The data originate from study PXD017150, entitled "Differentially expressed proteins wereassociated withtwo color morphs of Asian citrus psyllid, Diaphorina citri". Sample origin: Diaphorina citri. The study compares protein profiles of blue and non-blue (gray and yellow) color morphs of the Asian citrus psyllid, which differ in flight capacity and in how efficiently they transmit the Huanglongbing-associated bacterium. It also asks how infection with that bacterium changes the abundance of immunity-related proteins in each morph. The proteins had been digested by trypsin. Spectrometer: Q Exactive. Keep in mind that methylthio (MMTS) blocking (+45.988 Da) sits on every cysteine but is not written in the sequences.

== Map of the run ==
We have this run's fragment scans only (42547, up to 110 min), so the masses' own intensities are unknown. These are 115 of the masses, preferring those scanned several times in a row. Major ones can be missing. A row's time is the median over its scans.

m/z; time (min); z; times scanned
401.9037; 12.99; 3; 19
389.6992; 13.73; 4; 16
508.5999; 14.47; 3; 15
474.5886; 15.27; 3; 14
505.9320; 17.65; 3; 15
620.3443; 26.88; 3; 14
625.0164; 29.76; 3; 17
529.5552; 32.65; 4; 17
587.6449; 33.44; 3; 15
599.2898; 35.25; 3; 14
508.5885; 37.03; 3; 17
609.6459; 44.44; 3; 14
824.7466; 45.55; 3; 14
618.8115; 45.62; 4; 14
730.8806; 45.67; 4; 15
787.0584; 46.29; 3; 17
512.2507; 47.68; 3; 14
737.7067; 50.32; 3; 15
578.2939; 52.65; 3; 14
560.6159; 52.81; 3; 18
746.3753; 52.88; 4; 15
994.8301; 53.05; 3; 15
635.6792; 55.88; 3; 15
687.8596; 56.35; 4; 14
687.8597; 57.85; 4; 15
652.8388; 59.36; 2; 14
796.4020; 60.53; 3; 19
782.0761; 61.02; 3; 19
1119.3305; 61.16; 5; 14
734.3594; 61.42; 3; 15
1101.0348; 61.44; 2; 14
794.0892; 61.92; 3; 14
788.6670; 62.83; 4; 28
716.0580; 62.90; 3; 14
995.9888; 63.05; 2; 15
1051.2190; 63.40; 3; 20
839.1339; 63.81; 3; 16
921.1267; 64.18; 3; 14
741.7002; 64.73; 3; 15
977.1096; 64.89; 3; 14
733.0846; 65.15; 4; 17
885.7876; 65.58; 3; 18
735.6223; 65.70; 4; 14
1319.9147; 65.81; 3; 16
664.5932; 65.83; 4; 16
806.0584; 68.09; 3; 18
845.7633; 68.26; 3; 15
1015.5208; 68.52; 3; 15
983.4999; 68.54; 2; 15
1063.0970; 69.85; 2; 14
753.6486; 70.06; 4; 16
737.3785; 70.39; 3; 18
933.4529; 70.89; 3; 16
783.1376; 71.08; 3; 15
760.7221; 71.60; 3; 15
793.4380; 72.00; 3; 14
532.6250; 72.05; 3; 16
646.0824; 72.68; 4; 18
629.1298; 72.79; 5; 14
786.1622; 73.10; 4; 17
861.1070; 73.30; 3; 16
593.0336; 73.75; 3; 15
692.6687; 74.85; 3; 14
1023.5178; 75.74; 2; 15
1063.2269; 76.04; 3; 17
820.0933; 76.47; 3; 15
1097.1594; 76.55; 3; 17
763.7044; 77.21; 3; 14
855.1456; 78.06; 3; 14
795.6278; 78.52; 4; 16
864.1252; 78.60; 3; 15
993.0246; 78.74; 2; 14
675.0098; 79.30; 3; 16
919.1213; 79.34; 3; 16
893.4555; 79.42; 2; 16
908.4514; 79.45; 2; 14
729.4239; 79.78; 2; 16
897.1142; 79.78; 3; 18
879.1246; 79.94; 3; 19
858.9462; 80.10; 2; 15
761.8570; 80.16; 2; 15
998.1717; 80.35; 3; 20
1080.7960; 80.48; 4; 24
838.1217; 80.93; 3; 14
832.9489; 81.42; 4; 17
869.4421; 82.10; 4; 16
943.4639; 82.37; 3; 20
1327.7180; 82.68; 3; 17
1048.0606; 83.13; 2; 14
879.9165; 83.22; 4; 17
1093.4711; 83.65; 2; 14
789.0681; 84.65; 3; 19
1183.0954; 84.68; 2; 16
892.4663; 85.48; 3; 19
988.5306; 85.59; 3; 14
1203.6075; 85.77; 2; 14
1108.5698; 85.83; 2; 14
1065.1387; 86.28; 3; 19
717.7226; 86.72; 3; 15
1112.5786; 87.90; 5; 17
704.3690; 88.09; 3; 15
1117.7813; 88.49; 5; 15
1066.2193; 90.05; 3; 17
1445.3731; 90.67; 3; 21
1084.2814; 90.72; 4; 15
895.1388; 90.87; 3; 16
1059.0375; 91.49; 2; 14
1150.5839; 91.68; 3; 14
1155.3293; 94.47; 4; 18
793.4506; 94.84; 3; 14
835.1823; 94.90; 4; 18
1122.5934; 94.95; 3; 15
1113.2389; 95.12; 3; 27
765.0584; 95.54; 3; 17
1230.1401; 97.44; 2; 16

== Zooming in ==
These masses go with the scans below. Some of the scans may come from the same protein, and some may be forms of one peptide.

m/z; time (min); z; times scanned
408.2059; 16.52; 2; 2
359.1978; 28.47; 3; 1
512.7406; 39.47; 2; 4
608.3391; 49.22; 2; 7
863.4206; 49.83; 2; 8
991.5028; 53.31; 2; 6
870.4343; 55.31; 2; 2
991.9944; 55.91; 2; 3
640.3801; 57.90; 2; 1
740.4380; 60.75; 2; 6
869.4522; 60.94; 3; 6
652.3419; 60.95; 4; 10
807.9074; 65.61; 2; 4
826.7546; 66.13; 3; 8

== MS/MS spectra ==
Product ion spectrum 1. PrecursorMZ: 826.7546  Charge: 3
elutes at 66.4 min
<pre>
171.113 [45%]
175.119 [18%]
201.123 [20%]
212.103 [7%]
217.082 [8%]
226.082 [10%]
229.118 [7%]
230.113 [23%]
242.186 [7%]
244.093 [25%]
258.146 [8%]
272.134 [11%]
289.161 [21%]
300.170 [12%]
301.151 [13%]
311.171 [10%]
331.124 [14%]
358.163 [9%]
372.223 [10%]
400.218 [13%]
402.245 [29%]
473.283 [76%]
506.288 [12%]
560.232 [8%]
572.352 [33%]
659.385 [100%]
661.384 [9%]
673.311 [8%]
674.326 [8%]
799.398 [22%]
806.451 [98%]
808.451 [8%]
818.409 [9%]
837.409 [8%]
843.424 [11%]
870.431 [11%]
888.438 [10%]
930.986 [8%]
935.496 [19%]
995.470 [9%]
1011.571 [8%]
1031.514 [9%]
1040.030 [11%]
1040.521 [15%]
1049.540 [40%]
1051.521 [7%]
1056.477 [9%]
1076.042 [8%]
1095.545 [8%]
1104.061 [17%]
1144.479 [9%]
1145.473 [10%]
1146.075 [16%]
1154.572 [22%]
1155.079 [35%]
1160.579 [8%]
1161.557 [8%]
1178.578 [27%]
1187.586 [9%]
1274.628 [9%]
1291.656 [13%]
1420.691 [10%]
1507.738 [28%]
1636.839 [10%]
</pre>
Interpretation: AVTGASDQLKSELENEFSVALNR
Estimated probability: 99%
Protein: Uncharacterized protein LOC103519237 (LOC103519237, A0A1S3DJX7)
Ions assigned: 171.113: b2, 175.119: y1, 201.123: int. VT, 212.103: int. TGA-H2O, 217.082: int. SE, 230.113: int. TGA, 242.186: int. LK, 244.093: int. DQ, 258.146: int. VTG, 272.134: y2-NH3, 289.161: y2, 311.171: b4-H2O, 331.124: int. SDQ, 372.223: a5, 400.218: b5, 402.245: y3, 473.283: y4, 572.352: y5, 659.385: y6, 806.451: y7, 818.409: y14(2+), 843.424: b9, 935.496: y8, 1031.514: y9-H2O, 1040.030: y18(2+), 1049.540: y9, 1095.545: b21(2+), 1104.061: y20(2+), 1154.572: y21(2+), 1155.079: y21(2+) M+1, 1160.579: y10-H2O, 1161.557: y10-NH3, 1178.578: y10, 1187.586: b12, 1274.628: y11-NH3, 1291.656: y11, 1420.691: y12, 1507.738: y13

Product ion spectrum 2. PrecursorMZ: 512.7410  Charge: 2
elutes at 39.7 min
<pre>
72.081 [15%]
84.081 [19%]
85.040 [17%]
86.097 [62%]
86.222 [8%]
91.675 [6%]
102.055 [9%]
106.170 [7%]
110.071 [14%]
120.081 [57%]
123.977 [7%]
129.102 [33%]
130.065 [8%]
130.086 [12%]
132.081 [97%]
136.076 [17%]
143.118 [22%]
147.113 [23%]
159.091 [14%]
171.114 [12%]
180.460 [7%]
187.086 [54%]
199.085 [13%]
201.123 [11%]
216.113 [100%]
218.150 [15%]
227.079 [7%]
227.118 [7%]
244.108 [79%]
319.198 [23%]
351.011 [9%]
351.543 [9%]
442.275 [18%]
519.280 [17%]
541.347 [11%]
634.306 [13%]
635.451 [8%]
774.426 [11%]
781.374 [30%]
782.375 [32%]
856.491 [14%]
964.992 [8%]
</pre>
Interpretation: GWFDEATAK
Estimated probability: 99%
Protein: Uncharacterized protein LOC103519237 (LOC103519237, A0A1S3DJX7)
Ions assigned: 84.081: immonium K-NH3, 102.055: immonium E, 120.081: immonium F, 129.102: y1-H2O, 130.086: y1-NH3, 147.113: y1, 159.091: immonium W, 201.123: y2-NH3, 216.113: a2, 218.150: y2, 244.108: b2, 319.198: y3, 519.280: y5, 634.306: y6, 781.374: y7

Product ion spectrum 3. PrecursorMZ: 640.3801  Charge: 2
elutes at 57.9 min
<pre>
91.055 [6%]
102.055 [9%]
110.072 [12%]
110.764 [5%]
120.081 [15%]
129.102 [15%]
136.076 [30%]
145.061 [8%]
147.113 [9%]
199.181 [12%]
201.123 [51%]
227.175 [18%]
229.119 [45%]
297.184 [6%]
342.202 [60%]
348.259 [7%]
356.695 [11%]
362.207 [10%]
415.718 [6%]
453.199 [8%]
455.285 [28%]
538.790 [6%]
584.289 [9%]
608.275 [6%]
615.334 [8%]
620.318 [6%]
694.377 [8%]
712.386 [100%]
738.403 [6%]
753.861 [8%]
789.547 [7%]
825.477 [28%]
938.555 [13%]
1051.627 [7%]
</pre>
Interpretation: DIIIIPPEELK
Estimated probability: 99%
Protein: Uncharacterized protein LOC103519237 (LOC103519237, A0A1S3DJX7)
Ions assigned: 102.055: immonium E, 129.102: y1-H2O, 147.113: y1, 199.181: int. II-CO, 201.123: a2, 227.175: int. II, 229.119: b2, 342.202: b3, 356.695: y6(2+), 453.199: int. PPEE, 455.285: b4, 615.334: y5, 694.377: y6-H2O, 712.386: y6, 825.477: y7, 938.555: y8, 1051.627: y9

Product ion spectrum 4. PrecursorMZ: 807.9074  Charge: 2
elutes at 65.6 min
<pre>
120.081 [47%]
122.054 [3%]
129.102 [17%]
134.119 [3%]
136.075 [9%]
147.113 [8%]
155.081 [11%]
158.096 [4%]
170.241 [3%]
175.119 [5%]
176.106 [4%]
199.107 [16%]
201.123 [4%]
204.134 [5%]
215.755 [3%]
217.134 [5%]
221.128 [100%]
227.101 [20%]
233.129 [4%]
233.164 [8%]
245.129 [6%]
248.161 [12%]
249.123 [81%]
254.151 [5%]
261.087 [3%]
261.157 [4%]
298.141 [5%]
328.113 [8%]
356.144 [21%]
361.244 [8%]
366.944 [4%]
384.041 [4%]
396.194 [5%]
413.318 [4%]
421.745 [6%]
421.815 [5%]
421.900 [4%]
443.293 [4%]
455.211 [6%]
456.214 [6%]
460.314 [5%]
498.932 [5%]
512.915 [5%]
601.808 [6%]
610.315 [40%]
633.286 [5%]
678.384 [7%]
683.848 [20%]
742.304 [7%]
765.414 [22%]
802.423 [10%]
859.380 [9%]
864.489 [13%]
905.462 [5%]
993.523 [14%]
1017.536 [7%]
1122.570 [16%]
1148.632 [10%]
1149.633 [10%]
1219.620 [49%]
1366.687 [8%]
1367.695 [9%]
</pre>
Interpretation: TFFPEEVSSMVLTK
Estimated probability: 99%
Protein: Heat shock 70 kDa protein cognate 4 (LOC103510637, A0A3Q0IW01)
Ions assigned: 120.081: immonium F, 129.102: y1-H2O, 147.113: y1, 199.107: int. PE-CO, 217.134: int. FP-CO, 221.128: a2, 227.101: int. PE, 245.129: int. FP, 248.161: y2, 249.123: b2, 356.144: int. PEE, 361.244: y3, 396.194: b3, 455.211: int. PEEV, 460.314: y4, 601.808: y11-NH3(2+), 610.315: y11(2+), 678.384: y6, 683.848: y12(2+), 765.414: y7, 864.489: y8, 993.523: y9, 1122.570: y10, 1219.620: y11, 1366.687: y12, 1367.695: y12 M+1

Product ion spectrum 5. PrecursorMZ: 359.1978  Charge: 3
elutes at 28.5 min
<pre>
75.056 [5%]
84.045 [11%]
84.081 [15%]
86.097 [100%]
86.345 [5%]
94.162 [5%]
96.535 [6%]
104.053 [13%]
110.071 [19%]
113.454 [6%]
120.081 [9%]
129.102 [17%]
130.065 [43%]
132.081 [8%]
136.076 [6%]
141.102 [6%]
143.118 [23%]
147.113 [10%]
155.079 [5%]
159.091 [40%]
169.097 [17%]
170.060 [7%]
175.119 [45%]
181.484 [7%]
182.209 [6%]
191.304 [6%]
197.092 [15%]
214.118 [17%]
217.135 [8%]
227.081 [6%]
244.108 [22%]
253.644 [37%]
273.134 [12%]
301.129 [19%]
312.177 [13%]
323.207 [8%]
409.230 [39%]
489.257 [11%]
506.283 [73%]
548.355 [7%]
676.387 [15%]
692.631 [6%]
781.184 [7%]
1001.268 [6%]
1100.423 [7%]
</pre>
Interpretation: VNWGIPPHR
Estimated probability: 99%
Protein: Uncharacterized protein LOC103519237 (LOC103519237, A0A1S3DJX7)
Ions assigned: 86.097: immonium L/I, 110.071: immonium H, 159.091: immonium W, 175.119: y1, 197.092: b2-NH3, 214.118: b2, 244.108: int. WG, 253.644: y4(2+), 273.134: int. NW-CO, 301.129: int. NW, 312.177: y2, 409.230: y3, 489.257: y4-NH3, 506.283: y4, 676.387: y6

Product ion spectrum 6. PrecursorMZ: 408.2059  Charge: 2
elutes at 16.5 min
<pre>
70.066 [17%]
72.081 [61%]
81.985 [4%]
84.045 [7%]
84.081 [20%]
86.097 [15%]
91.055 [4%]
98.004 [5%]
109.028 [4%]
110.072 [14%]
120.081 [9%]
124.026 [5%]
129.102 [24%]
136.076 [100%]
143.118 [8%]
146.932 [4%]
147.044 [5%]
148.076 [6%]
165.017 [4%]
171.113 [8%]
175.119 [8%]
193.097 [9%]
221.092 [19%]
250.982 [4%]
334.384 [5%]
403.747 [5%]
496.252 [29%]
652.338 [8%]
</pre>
Interpretation: YGVGYTR
Estimated probability: 95%
Protein: Uncharacterized protein LOC103519237 (LOC103519237, A0A1S3DJX7)
Ions assigned: 72.081: immonium V, 136.076: immonium Y, 175.119: y1, 193.097: a2, 221.092: b2, 496.252: y4, 652.338: y6

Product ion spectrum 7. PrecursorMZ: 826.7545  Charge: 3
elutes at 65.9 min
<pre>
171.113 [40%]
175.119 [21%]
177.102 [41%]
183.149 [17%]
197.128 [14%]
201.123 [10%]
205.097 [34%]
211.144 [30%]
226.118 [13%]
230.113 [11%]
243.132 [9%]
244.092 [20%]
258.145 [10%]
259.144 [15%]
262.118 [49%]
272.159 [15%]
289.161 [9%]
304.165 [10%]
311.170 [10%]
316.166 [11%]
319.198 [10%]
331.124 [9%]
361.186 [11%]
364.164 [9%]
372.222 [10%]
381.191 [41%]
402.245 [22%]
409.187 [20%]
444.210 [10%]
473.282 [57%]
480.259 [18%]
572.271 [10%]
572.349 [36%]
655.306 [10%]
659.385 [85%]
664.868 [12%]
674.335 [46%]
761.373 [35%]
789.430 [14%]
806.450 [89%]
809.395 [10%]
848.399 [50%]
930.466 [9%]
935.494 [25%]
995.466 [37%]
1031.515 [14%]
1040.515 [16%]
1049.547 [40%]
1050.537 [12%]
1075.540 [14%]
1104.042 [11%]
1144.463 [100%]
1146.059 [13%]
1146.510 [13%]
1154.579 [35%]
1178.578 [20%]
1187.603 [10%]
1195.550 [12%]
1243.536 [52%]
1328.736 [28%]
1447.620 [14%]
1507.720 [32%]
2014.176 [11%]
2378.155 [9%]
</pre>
Same precursor as scan 1. The peaks in common include that scan's y6, y7, y8, y9, y10, y13, y20(2+) and y21(2+).
Interpretation: AVTGASDQLKSELENEFSVALNR
Estimated probability: 99%
Protein: Uncharacterized protein LOC103519237 (LOC103519237, A0A1S3DJX7)
Ions assigned: 171.113: b2, 175.119: y1, 201.123: int. VT, 230.113: int. TGA, 243.132: int. EL, 244.092: int. DQ, 258.145: int. VTG, 272.159: b3, 289.161: y2, 311.170: b4-H2O, 331.124: int. SDQ, 402.245: y3, 444.210: int. SDQL, 473.282: y4, 572.349: y5, 659.385: y6, 789.430: y7-NH3, 806.450: y7, 930.466: y16-NH3(2+), 935.494: y8, 1031.515: y9-H2O, 1049.547: y9, 1075.540: y19(2+), 1104.042: y20(2+), 1146.059: y21-NH3(2+), 1154.579: y21(2+), 1178.578: y10, 1187.603: b12, 1507.720: y13

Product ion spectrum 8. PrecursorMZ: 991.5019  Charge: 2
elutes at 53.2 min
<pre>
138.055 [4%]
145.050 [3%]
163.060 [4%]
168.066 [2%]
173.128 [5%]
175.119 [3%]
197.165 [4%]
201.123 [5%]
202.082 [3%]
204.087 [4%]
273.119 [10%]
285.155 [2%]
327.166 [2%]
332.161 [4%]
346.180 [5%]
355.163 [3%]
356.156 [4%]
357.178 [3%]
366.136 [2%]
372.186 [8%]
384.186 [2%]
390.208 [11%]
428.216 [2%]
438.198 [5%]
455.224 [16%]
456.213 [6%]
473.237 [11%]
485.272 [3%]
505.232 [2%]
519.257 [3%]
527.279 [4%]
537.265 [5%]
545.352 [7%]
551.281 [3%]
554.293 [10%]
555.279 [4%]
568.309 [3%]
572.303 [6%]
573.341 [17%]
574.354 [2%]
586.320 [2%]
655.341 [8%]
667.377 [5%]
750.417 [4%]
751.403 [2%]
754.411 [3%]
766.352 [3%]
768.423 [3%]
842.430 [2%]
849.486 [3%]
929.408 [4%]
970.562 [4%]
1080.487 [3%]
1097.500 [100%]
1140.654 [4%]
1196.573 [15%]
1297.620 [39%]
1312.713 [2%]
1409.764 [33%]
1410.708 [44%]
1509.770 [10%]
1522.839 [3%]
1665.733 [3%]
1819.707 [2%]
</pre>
Interpretation: TVSNAVITVPAYFNDSQR
Estimated probability: 99%
Protein: Heat shock 70 kDa protein cognate 4 (LOC103510637, A0A3Q0IW01)
Ions assigned: 173.128: a2, 175.119: y1, 201.123: b2, 202.082: int. SN, 273.119: int. SNA, 285.155: int. NAV, 332.161: int. PAY, 372.186: int. VSNA, 384.186: b4-H2O, 390.208: y3, 455.224: b5-H2O, 456.213: b5-NH3, 473.237: b5, 505.232: y4, 554.293: b6-H2O, 555.279: b6-NH3, 572.303: b6, 667.377: b7-H2O, 766.352: y6, 768.423: b8-H2O, 929.408: y7, 1080.487: y9-NH3, 1097.500: y9, 1196.573: y10, 1297.620: y11, 1410.708: y12, 1509.770: y13

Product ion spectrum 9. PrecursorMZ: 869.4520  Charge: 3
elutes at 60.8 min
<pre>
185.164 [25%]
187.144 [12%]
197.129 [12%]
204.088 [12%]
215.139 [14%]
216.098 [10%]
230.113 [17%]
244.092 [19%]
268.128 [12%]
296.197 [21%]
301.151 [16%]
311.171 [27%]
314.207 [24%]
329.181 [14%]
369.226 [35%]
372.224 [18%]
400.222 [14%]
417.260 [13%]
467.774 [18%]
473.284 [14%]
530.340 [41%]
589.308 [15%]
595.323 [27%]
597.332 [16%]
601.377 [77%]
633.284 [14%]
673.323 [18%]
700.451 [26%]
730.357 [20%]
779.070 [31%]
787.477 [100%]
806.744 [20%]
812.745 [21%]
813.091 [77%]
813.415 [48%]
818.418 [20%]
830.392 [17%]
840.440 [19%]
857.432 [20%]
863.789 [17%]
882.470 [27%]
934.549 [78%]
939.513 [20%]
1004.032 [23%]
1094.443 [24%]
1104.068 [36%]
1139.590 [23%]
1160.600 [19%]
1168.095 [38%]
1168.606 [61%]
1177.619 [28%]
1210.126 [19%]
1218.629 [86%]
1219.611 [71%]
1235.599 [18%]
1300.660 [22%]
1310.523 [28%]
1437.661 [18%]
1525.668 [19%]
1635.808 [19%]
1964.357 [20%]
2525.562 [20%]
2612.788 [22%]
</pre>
Against scan 1, the neutral mass is about 128.09 Da heavier. Recurring here: scan 1's b5. Shifted by that mass: that scan's y2 to 417.260 (y3 here), y3 to 530.340 (y4 here), y4 to 601.377 (y5 here), y5 to 700.451 (y6 here), y6 to 787.477 (y7 here).
Interpretation: AVTGASDQLKSELENEFSVALNRK
Estimated probability: 99%
Protein: Uncharacterized protein LOC103519237 (LOC103519237, A0A1S3DJX7)
Ions assigned: 216.098: int. GAS, 230.113: int. TGA, 244.092: int. DQ, 311.171: b4-H2O, 329.181: b4, 372.224: a5, 400.222: b5, 417.260: y3, 467.774: y8(2+), 530.340: y4, 589.308: y10(2+), 601.377: y5, 700.451: y6, 779.070: y21(3+), 787.477: y7, 812.745: y22(3+), 818.418: y14(2+), 863.789: p-NH3(3+), 882.470: y15(2+), 934.549: y8, 1104.068: y19(2+), 1139.590: y20(2+), 1160.600: y10-NH3, 1168.095: y21(2+), 1168.606: y21(2+) M+1, 1177.619: y10, 1210.126: y22-NH3(2+), 1218.629: y22(2+), 1300.660: b13, 1635.808: y14

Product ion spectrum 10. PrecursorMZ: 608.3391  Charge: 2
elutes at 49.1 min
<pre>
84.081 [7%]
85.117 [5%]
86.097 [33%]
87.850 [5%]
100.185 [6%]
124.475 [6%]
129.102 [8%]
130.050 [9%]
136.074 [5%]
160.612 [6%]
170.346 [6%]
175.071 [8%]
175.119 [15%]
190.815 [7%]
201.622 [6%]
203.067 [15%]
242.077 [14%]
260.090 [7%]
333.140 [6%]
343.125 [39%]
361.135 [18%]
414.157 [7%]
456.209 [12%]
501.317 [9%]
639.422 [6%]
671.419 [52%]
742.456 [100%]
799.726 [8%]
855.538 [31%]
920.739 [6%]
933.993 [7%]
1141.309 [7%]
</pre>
Interpretation: DSGTIAGLNVLR
Estimated probability: 99%
Protein: Heat shock 70 kDa protein cognate 4 (LOC103510637, A0A3Q0IW01)
Ions assigned: 86.097: immonium L/I, 175.071: a2, 175.119: y1, 203.067: b2, 242.077: b3-H2O, 260.090: b3, 333.140: a4, 343.125: b4-H2O, 361.135: b4, 456.209: b5-H2O, 501.317: y4, 671.419: y6, 742.456: y7, 855.538: y8

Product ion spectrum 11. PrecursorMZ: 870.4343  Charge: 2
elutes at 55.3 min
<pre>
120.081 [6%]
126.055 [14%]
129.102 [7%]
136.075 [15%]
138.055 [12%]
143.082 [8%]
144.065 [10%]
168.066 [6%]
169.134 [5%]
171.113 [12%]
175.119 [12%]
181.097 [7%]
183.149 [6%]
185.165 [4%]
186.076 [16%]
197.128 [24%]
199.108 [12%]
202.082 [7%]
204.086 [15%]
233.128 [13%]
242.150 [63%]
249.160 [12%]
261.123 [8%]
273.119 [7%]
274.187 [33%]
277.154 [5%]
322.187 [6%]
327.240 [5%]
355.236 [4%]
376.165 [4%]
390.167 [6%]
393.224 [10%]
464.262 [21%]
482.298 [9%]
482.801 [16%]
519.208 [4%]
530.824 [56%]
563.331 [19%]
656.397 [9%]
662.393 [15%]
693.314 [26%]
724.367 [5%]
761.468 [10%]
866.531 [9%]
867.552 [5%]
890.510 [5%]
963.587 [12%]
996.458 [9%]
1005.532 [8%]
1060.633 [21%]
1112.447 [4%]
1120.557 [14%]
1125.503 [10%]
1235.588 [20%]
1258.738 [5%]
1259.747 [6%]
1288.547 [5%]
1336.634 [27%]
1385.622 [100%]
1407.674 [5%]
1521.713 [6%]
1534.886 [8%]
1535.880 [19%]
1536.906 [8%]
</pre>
Interpretation: AAVIPYEE(+14.02)ETSFDVR
Estimated probability: 45%
Runners-up: AAVIPYEEE(+14.02)TSFDVR (45%)
Same sequence; the site is what is uncertain.
Protein: Uncharacterized protein LOC103519237 (LOC103519237, A0A1S3DJX7)
Ions assigned (top candidate): 120.081: immonium F, 136.075: immonium Y, 143.082: b2, 175.119: y1, 242.150: b3, 274.187: y2, 327.240: a4, 355.236: b4, 390.167: int. PYE, 693.314: y11(2+), 724.367: y6, 996.458: y8, 1125.503: y9, 1385.622: y11

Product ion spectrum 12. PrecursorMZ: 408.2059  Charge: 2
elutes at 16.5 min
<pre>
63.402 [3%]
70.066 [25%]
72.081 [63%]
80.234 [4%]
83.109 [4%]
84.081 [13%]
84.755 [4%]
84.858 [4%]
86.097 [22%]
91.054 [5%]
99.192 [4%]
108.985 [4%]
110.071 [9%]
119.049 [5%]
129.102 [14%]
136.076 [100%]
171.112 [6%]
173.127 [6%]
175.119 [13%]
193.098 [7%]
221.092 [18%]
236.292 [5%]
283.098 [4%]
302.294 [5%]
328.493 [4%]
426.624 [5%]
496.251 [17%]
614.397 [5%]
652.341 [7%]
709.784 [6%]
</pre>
Same precursor as scan 6 and at about the same time. The peaks in common include that scan's b2, y1, y4 and y6.
Interpretation: YGVGYTR
Estimated probability: 95%
Protein: Uncharacterized protein LOC103519237 (LOC103519237, A0A1S3DJX7)
Ions assigned: 72.081: immonium V, 136.076: immonium Y, 175.119: y1, 193.098: a2, 221.092: b2, 496.251: y4, 652.341: y6

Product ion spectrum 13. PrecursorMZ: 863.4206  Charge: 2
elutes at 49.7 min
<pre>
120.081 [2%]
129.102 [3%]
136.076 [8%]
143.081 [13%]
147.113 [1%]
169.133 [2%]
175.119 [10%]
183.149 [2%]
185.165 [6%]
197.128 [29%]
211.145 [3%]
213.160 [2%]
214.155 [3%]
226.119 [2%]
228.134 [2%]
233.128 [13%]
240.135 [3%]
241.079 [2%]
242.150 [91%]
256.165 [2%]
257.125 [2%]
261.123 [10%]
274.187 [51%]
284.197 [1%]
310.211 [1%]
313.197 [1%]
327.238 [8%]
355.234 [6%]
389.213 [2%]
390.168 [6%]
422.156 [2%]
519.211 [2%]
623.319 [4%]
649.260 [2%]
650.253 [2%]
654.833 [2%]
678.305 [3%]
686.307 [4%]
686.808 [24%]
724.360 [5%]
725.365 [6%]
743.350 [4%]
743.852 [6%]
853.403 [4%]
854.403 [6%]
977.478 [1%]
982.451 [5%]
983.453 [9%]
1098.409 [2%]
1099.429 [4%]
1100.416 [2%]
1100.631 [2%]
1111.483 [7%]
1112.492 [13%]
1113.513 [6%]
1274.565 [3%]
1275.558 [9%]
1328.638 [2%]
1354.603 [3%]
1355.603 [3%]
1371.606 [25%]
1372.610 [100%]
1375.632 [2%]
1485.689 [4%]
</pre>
Interpretation: AAVIPYEEETSFDVR
Estimated probability: 99%
Protein: Uncharacterized protein LOC103519237 (LOC103519237, A0A1S3DJX7)
Ions assigned: 120.081: immonium F, 136.076: immonium Y, 143.081: b2, 175.119: y1, 183.149: int. IP-CO, 185.165: int. VI-CO, 211.145: int. IP, 213.160: int. VI, 214.155: a3, 233.128: int. PY-CO, 242.150: b3, 261.123: int. PY, 274.187: y2, 284.197: int. AVI, 310.211: int. VIP, 327.238: a4, 355.234: b4, 389.213: y3, 390.168: int. PYE, 422.156: int. YEE, 519.211: int. PYEE, 623.319: y5, 686.307: y11(2+), 724.360: y6, 853.403: y7, 982.451: y8, 1111.483: y9, 1274.565: y10, 1371.606: y11

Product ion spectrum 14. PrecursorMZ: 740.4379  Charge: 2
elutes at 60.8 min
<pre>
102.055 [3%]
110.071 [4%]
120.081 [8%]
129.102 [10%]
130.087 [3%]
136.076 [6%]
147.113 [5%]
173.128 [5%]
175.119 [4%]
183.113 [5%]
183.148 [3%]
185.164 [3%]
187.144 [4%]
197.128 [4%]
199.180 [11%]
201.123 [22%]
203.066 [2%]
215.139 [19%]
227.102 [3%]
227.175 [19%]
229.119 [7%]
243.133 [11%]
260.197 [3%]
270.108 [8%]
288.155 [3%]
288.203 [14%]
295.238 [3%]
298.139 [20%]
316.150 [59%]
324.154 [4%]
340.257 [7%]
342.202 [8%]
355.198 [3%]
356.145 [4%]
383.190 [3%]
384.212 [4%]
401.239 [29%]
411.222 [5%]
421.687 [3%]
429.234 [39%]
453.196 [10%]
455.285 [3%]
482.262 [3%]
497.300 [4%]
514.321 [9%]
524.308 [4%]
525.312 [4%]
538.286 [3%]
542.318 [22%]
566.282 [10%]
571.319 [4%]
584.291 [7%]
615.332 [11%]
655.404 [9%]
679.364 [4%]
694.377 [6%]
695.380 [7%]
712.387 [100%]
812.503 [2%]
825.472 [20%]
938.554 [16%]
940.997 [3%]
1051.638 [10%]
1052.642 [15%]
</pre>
Compared with scan 3, this peptide measures about 200.12 Da heavier. Recurring here: scan 3's y1, y5, y6, y7, y8 and y9. Moved by the same mass: that scan's b2 to 429.234 (b4 here), b3 to 542.318 (b5 here), b4 to 655.404 (b6 here).
Interpretation: LSDIIIIPPEELK
Estimated probability: 99%
Protein: Uncharacterized protein LOC103519237 (LOC103519237, A0A1S3DJX7)
Ions assigned: 102.055: immonium E, 129.102: y1-H2O, 130.087: y1-NH3, 147.113: y1, 173.128: a2, 183.113: b2-H2O, 199.180: int. II-CO, 201.123: b2, 203.066: int. SD, 215.139: int. EL-CO, 227.102: int. PE, 227.175: int. II, 229.119: int. DI, 243.133: int. EL, 260.197: y2, 288.155: a3, 298.139: b3-H2O, 316.150: b3, 324.154: int. PPE, 340.257: int. III, 342.202: int. DII, 356.145: int. PEE, 401.239: a4, 411.222: b4-H2O, 429.234: b4, 453.196: int. PPEE, 455.285: int. DIII, 514.321: a5, 524.308: b5-H2O, 542.318: b5, 566.282: int. PPEEL, 615.332: y5, 655.404: b6, 694.377: y6-H2O, 712.387: y6, 825.472: y7, 938.554: y8, 1051.638: y9

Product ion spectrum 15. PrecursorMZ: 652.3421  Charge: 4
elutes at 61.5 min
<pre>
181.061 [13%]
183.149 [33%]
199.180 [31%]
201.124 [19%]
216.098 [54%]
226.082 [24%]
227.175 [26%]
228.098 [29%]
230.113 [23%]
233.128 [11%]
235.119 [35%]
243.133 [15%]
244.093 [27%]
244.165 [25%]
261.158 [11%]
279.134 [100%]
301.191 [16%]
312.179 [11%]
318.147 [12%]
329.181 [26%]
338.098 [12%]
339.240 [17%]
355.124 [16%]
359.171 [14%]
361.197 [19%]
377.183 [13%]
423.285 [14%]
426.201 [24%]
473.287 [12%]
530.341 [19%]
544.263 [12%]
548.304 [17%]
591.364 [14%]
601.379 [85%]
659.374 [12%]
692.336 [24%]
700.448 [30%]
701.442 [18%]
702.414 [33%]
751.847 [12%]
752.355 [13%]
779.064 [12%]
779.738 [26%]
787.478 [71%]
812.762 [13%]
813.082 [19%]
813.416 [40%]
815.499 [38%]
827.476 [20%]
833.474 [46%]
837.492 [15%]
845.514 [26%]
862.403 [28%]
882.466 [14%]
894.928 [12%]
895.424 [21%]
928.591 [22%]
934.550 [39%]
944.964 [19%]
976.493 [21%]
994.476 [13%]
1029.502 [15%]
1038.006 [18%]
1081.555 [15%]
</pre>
The same neutral mass as scan 9, in a different charge state. Shared peaks include that scan's y4, y5, y6, y7, y8, y15(2+), y21(3+) and y22(3+).
Interpretation: AVTGASDQLKSELENEFSVALNRK
Estimated probability: 90%
Protein: Uncharacterized protein LOC103519237 (LOC103519237, A0A1S3DJX7)
Ions assigned: 216.098: int. GAS, 230.113: int. TGA, 244.165: a3, 301.191: y5(2+), 329.181: b4, 530.341: y4, 601.379: y5, 700.448: y6, 779.064: y21(3+), 787.478: y7, 812.762: y22(3+), 882.466: y15(2+), 934.550: y8, 944.964: b18-H2O(2+), 994.476: b19-H2O(2+)

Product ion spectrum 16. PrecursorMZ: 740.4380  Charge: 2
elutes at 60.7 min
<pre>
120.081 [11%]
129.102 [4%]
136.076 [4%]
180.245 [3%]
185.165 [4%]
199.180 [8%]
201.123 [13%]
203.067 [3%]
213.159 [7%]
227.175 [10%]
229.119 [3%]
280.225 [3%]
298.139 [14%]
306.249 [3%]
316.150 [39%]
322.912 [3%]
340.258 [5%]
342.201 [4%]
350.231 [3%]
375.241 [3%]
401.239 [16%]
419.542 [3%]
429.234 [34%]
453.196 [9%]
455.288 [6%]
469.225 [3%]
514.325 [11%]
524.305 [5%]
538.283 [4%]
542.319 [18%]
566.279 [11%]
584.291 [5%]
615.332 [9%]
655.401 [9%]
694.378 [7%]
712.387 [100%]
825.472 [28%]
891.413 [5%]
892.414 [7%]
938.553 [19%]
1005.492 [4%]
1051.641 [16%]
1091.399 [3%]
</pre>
Same precursor as scan 14 and at about the same time. Recurring here: scan 14's b4, b5, b6, y5, y6, y7, y8 and y9.
Interpretation: LSDIIIIPPEELK
Estimated probability: 99%
Protein: Uncharacterized protein LOC103519237 (LOC103519237, A0A1S3DJX7)
Ions assigned: 129.102: y1-H2O, 199.180: int. II-CO, 201.123: b2, 203.067: int. SD, 227.175: int. II, 229.119: int. DI, 298.139: b3-H2O, 316.150: b3, 340.258: int. III, 342.201: int. DII, 401.239: a4, 429.234: b4, 453.196: int. PPEE, 455.288: int. DIII, 469.225: int. PEEL, 514.325: a5, 524.305: b5-H2O, 542.319: b5, 566.279: int. PPEEL, 615.332: y5, 655.401: b6, 694.378: y6-H2O, 712.387: y6, 825.472: y7, 938.553: y8, 1051.641: y9

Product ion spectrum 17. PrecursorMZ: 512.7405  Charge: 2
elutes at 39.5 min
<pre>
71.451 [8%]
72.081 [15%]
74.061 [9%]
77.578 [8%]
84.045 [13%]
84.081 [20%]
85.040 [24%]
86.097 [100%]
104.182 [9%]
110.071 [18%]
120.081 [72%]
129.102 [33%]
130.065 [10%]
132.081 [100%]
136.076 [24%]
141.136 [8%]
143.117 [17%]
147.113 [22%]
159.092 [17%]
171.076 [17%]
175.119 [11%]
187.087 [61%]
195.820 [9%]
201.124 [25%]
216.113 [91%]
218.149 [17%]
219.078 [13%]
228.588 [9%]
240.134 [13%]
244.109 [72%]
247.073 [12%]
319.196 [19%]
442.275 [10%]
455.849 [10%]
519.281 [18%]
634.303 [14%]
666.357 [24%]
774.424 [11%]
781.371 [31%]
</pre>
The same precursor as scan 2 and at about the same time. The peaks in common include scan 2's b2, y1, y2, y3, y5, y6 and y7.
Interpretation: GWFDEATAK
Estimated probability: 99%
Protein: Uncharacterized protein LOC103519237 (LOC103519237, A0A1S3DJX7)
Ions assigned: 74.061: immonium T, 84.045: immonium E-H2O, 84.081: immonium K-NH3, 120.081: immonium F, 129.102: y1-H2O, 147.113: y1, 159.092: immonium W, 201.124: y2-NH3, 216.113: a2, 218.149: y2, 244.109: b2, 319.196: y3, 519.281: y5, 634.303: y6, 781.371: y7

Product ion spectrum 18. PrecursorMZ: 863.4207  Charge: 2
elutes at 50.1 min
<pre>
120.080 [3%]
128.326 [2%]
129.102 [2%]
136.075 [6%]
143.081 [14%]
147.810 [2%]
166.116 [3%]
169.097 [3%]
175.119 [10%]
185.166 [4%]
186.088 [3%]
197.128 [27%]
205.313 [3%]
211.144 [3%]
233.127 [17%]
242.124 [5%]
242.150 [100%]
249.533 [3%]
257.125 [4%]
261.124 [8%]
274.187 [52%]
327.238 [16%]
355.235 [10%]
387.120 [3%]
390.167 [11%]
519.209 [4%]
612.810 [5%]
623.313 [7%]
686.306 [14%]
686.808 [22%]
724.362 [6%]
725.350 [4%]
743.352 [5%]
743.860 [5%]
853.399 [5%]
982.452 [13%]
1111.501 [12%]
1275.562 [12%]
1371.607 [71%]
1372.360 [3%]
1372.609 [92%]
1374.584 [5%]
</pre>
Same precursor as scan 13 and at about the same time. Recurring here: scan 13's y1, y2, y5, y6, y7, y8, y11 and y11(2+).
Interpretation: AAVIPYEEETSFDVR
Estimated probability: 99%
Protein: Uncharacterized protein LOC103519237 (LOC103519237, A0A1S3DJX7)
Ions assigned: 120.080: immonium F, 136.075: immonium Y, 143.081: b2, 175.119: y1, 211.144: int. IP, 233.127: int. PY-CO, 242.150: b3, 261.124: int. PY, 274.187: y2, 327.238: a4, 355.235: b4, 390.167: int. PYE, 519.209: int. PYEE, 623.313: y5, 686.306: y11(2+), 686.808: y11(2+) M+1, 724.362: y6, 853.399: y7, 982.452: y8, 1371.607: y11, 1372.609: y11 M+1

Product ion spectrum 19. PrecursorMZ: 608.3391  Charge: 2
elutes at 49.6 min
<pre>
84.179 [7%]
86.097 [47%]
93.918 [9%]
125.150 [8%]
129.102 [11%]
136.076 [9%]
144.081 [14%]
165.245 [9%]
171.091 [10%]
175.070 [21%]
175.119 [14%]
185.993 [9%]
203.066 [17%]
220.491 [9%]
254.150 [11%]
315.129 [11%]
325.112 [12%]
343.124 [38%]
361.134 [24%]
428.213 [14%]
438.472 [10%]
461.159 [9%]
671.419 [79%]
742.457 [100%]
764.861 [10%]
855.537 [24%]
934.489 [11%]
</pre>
The same precursor as scan 10. Shared peaks include scan 10's b2, b4, y1, y6, y7 and y8.
Interpretation: DSGTIAGLNVLR
Estimated probability: 90%
Protein: Heat shock 70 kDa protein cognate 4 (LOC103510637, A0A3Q0IW01)
Ions assigned: 86.097: immonium L/I, 175.070: a2, 175.119: y1, 203.066: b2, 343.124: b4-H2O, 361.134: b4, 671.419: y6, 742.457: y7, 855.537: y8

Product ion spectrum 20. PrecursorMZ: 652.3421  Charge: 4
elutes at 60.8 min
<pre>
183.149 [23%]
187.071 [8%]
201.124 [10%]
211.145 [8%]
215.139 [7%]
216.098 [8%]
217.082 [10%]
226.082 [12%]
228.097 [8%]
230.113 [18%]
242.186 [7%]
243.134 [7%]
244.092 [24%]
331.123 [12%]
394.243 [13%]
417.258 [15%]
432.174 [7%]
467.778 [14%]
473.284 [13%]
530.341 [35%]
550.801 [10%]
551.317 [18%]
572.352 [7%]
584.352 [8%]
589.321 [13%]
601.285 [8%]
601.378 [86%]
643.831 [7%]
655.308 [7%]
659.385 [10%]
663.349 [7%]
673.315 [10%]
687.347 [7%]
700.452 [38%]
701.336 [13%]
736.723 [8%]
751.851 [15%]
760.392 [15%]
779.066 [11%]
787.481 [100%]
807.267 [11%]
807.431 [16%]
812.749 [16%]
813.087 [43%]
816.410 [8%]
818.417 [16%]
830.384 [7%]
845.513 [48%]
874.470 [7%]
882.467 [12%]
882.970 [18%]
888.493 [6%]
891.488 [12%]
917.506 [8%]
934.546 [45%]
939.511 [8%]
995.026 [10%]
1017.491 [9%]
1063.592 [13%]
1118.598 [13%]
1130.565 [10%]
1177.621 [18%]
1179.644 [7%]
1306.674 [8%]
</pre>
Same precursor as scan 15. Shared peaks include scan 15's y4, y5, y6, y7, y8, y15(2+), y21(3+) and y22(3+).
Interpretation: AVTGASDQLKSELENEFSVALNRK
Estimated probability: 99%
Protein: Uncharacterized protein LOC103519237 (LOC103519237, A0A1S3DJX7)
Ions assigned: 201.124: int. VT, 215.139: int. EL-CO, 216.098: int. GAS, 217.082: int. SE, 230.113: int. TGA, 242.186: int. LK, 243.134: int. EL, 244.092: int. DQ, 331.123: int. SDQ, 394.243: y7(2+), 417.258: y3, 467.778: y8(2+), 530.341: y4, 584.352: y5-NH3, 589.321: y10(2+), 601.378: y5, 700.452: y6, 779.066: y21(3+), 787.481: y7, 812.749: y22(3+), 813.087: y22(3+) M+1, 818.417: y14(2+), 882.467: y15(2+), 882.970: y15(2+) M+1, 934.546: y8, 1063.592: y9, 1177.621: y10, 1306.674: y11

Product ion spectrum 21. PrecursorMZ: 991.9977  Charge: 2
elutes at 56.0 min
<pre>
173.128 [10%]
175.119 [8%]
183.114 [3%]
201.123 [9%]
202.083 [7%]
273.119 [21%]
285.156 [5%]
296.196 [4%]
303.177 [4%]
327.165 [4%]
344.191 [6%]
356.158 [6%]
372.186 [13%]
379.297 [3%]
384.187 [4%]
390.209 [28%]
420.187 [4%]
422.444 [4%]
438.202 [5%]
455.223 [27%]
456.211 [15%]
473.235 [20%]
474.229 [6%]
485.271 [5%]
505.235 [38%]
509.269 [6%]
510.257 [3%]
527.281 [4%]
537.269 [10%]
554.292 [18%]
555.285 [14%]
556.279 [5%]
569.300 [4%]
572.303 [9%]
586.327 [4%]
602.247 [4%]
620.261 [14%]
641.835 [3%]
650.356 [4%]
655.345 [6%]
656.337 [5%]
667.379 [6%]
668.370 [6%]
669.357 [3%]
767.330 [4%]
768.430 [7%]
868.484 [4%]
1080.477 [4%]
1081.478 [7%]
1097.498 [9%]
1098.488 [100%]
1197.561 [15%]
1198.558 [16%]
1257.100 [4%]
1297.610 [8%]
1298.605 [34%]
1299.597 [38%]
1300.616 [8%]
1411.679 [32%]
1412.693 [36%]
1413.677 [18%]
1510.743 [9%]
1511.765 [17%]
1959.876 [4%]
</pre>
Relative to scan 8, this peptide measures about 0.99 Da heavier. Shared peaks include scan 8's b2, b5, b6, y1, y3 and y4. Moved by the same mass: that scan's y6 to 767.330, y9 to 1098.488, y10 to 1197.561, y11 to 1298.605, y12 to 1411.679.
Interpretation: TVSNAVITVPAYFN(+0.98)DSQR
Estimated probability: 99%
Protein: Heat shock 70 kDa protein cognate 4 (LOC103510637, A0A3Q0IW01)
Ions assigned: 173.128: a2, 175.119: y1, 183.114: b2-H2O, 201.123: b2, 202.083: int. SN, 273.119: int. SNA, 285.156: int. NAV, 303.177: y2, 372.186: int. VSNA, 384.187: b4-H2O, 390.209: y3, 455.223: b5-H2O, 456.211: b5-NH3, 473.235: b5, 505.235: y4, 554.292: b6-H2O, 572.303: b6, 602.247: y5-H2O, 620.261: y5, 667.379: b7-H2O, 668.370: b7-NH3, 767.330: y6, 768.430: b8-H2O, 868.484: b9-NH3, 1080.477: y9-H2O, 1098.488: y9, 1197.561: y10, 1198.558: y10 M+1, 1298.605: y11, 1299.597: y11 M+1, 1411.679: y12, 1412.693: y12 M+1, 1510.743: y13

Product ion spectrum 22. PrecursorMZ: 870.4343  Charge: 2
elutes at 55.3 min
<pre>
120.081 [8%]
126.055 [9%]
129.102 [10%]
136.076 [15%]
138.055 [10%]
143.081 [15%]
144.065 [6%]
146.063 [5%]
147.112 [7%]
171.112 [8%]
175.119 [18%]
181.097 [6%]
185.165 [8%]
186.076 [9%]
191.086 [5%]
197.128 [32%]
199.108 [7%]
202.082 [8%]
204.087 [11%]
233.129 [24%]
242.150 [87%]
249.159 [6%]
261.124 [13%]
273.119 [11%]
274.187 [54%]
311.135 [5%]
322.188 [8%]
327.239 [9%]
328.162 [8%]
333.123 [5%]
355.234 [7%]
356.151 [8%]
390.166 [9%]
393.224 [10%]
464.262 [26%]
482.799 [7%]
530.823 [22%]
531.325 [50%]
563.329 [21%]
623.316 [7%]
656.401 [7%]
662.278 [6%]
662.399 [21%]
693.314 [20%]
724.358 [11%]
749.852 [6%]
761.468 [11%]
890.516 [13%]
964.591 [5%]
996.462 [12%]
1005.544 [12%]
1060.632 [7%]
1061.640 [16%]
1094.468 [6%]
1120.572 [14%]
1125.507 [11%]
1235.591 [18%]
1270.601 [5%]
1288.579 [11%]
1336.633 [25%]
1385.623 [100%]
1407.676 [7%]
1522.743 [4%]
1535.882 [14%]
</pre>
Interpretation: AAVIPYEEE(+14.02)TSFDVR
Estimated probability: 45%
Runners-up: AAVIPYEE(+14.02)ETSFDVR (45%)
Same sequence; the site is what is uncertain.
Protein: Uncharacterized protein LOC103519237 (LOC103519237, A0A1S3DJX7)
Ions assigned (top candidate): 120.081: immonium F, 136.076: immonium Y, 143.081: b2, 171.112: int. AV, 175.119: y1, 233.129: int. PY-CO, 242.150: b3, 261.124: int. PY, 274.187: y2, 327.239: a4, 355.234: b4, 390.166: int. PYE, 623.316: y5, 693.314: y11(2+), 724.358: y6, 749.852: y12(2+), 996.462: y8, 1125.507: y9, 1288.579: y10, 1385.623: y11

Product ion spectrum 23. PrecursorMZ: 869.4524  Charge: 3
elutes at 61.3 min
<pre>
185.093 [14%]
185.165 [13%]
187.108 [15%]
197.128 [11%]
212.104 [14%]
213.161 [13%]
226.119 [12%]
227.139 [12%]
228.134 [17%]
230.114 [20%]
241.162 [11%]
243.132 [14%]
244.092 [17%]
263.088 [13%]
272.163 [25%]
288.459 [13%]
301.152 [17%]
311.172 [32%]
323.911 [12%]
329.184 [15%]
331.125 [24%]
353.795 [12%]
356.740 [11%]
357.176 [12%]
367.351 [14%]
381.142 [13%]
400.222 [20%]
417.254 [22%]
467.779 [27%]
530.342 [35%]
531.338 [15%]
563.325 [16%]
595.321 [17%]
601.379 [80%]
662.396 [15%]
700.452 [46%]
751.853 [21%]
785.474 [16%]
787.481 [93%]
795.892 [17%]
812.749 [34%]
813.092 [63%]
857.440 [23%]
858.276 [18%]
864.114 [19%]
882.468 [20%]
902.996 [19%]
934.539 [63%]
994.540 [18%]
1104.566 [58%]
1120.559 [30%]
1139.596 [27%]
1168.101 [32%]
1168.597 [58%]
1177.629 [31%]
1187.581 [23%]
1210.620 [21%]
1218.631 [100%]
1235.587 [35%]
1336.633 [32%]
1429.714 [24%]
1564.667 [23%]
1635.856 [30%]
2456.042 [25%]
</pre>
Same precursor as scan 9. Shared peaks include scan 9's y8, y8(2+), y10, y15(2+), y20(2+), y21(2+), y22(2+) and y22(3+).
Interpretation: AVTGASDQLKSELENEFSVALNRK
Estimated probability: 99%
Protein: Uncharacterized protein LOC103519237 (LOC103519237, A0A1S3DJX7)
Ions assigned: 187.108: int. SV, 212.104: int. TGA-H2O, 228.134: int. LN, 230.114: int. TGA, 243.132: int. EL, 244.092: int. DQ, 272.163: b3, 311.172: b4-H2O, 329.184: b4, 331.125: int. SDQ, 357.176: int. DQL, 400.222: b5, 417.254: y3, 467.779: y8(2+), 530.342: y4, 601.379: y5, 700.452: y6, 787.481: y7, 812.749: y22(3+), 882.468: y15(2+), 934.539: y8, 994.540: y17-NH3(2+), 1139.596: y20(2+), 1168.101: y21(2+), 1168.597: y21(2+) M+1, 1177.629: y10, 1187.581: b12, 1218.631: y22(2+), 1429.714: b14, 1635.856: y14

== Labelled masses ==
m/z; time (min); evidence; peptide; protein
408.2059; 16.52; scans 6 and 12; YGVGYTR; Uncharacterized protein LOC103519237 (A0A1S3DJX7)
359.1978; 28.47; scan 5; VNWGIPPHR; Uncharacterized protein LOC103519237 (A0A1S3DJX7)
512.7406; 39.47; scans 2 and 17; GWFDEATAK; Uncharacterized protein LOC103519237 (A0A1S3DJX7)
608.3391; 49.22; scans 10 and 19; DSGTIAGLNVLR; Heat shock 70 kDa protein cognate 4 (A0A3Q0IW01)
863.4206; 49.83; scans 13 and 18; AAVIPYEEETSFDVR; Uncharacterized protein LOC103519237 (A0A1S3DJX7)
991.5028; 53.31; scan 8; TVSNAVITVPAYFNDSQR; Heat shock 70 kDa protein cognate 4 (A0A3Q0IW01)
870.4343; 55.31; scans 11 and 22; AAVIPYEEE(+14.02)TSFDVR (site uncertain); Uncharacterized protein LOC103519237 (A0A1S3DJX7)
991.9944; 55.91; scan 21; TVSNAVITVPAYFN(+0.98)DSQR; Heat shock 70 kDa protein cognate 4 (A0A3Q0IW01)
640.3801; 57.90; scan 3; DIIIIPPEELK; Uncharacterized protein LOC103519237 (A0A1S3DJX7)
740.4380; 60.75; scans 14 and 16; LSDIIIIPPEELK; Uncharacterized protein LOC103519237 (A0A1S3DJX7)
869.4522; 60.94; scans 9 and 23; AVTGASDQLKSELENEFSVALNRK; Uncharacterized protein LOC103519237 (A0A1S3DJX7)
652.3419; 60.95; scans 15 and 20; AVTGASDQLKSELENEFSVALNRK; Uncharacterized protein LOC103519237 (A0A1S3DJX7)
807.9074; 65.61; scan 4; TFFPEEVSSMVLTK; Heat shock 70 kDa protein cognate 4 (A0A3Q0IW01)
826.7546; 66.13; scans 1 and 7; AVTGASDQLKSELENEFSVALNR; Uncharacterized protein LOC103519237 (A0A1S3DJX7)

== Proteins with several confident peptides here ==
- Scans 1, 2, 3, 5, 6, 7, 9, 11, 12, 13, 14, 15, 16, 17, 18, 20, 22 and 23: 8 peptides of Uncharacterized protein LOC103519237 (LOC103519237, A0A1S3DJX7). These scans cover residues 32-44, 51-74, 85-99, 114-122, 155-163 and 194-200 of its 240 residues.
- Scans 4, 8, 10, 19 and 21: 3 peptides of Heat shock 70 kDa protein cognate 4 (LOC103510637, A0A3Q0IW01). These scans cover residues 113-126, 138-155 and 160-171 of its 434 residues.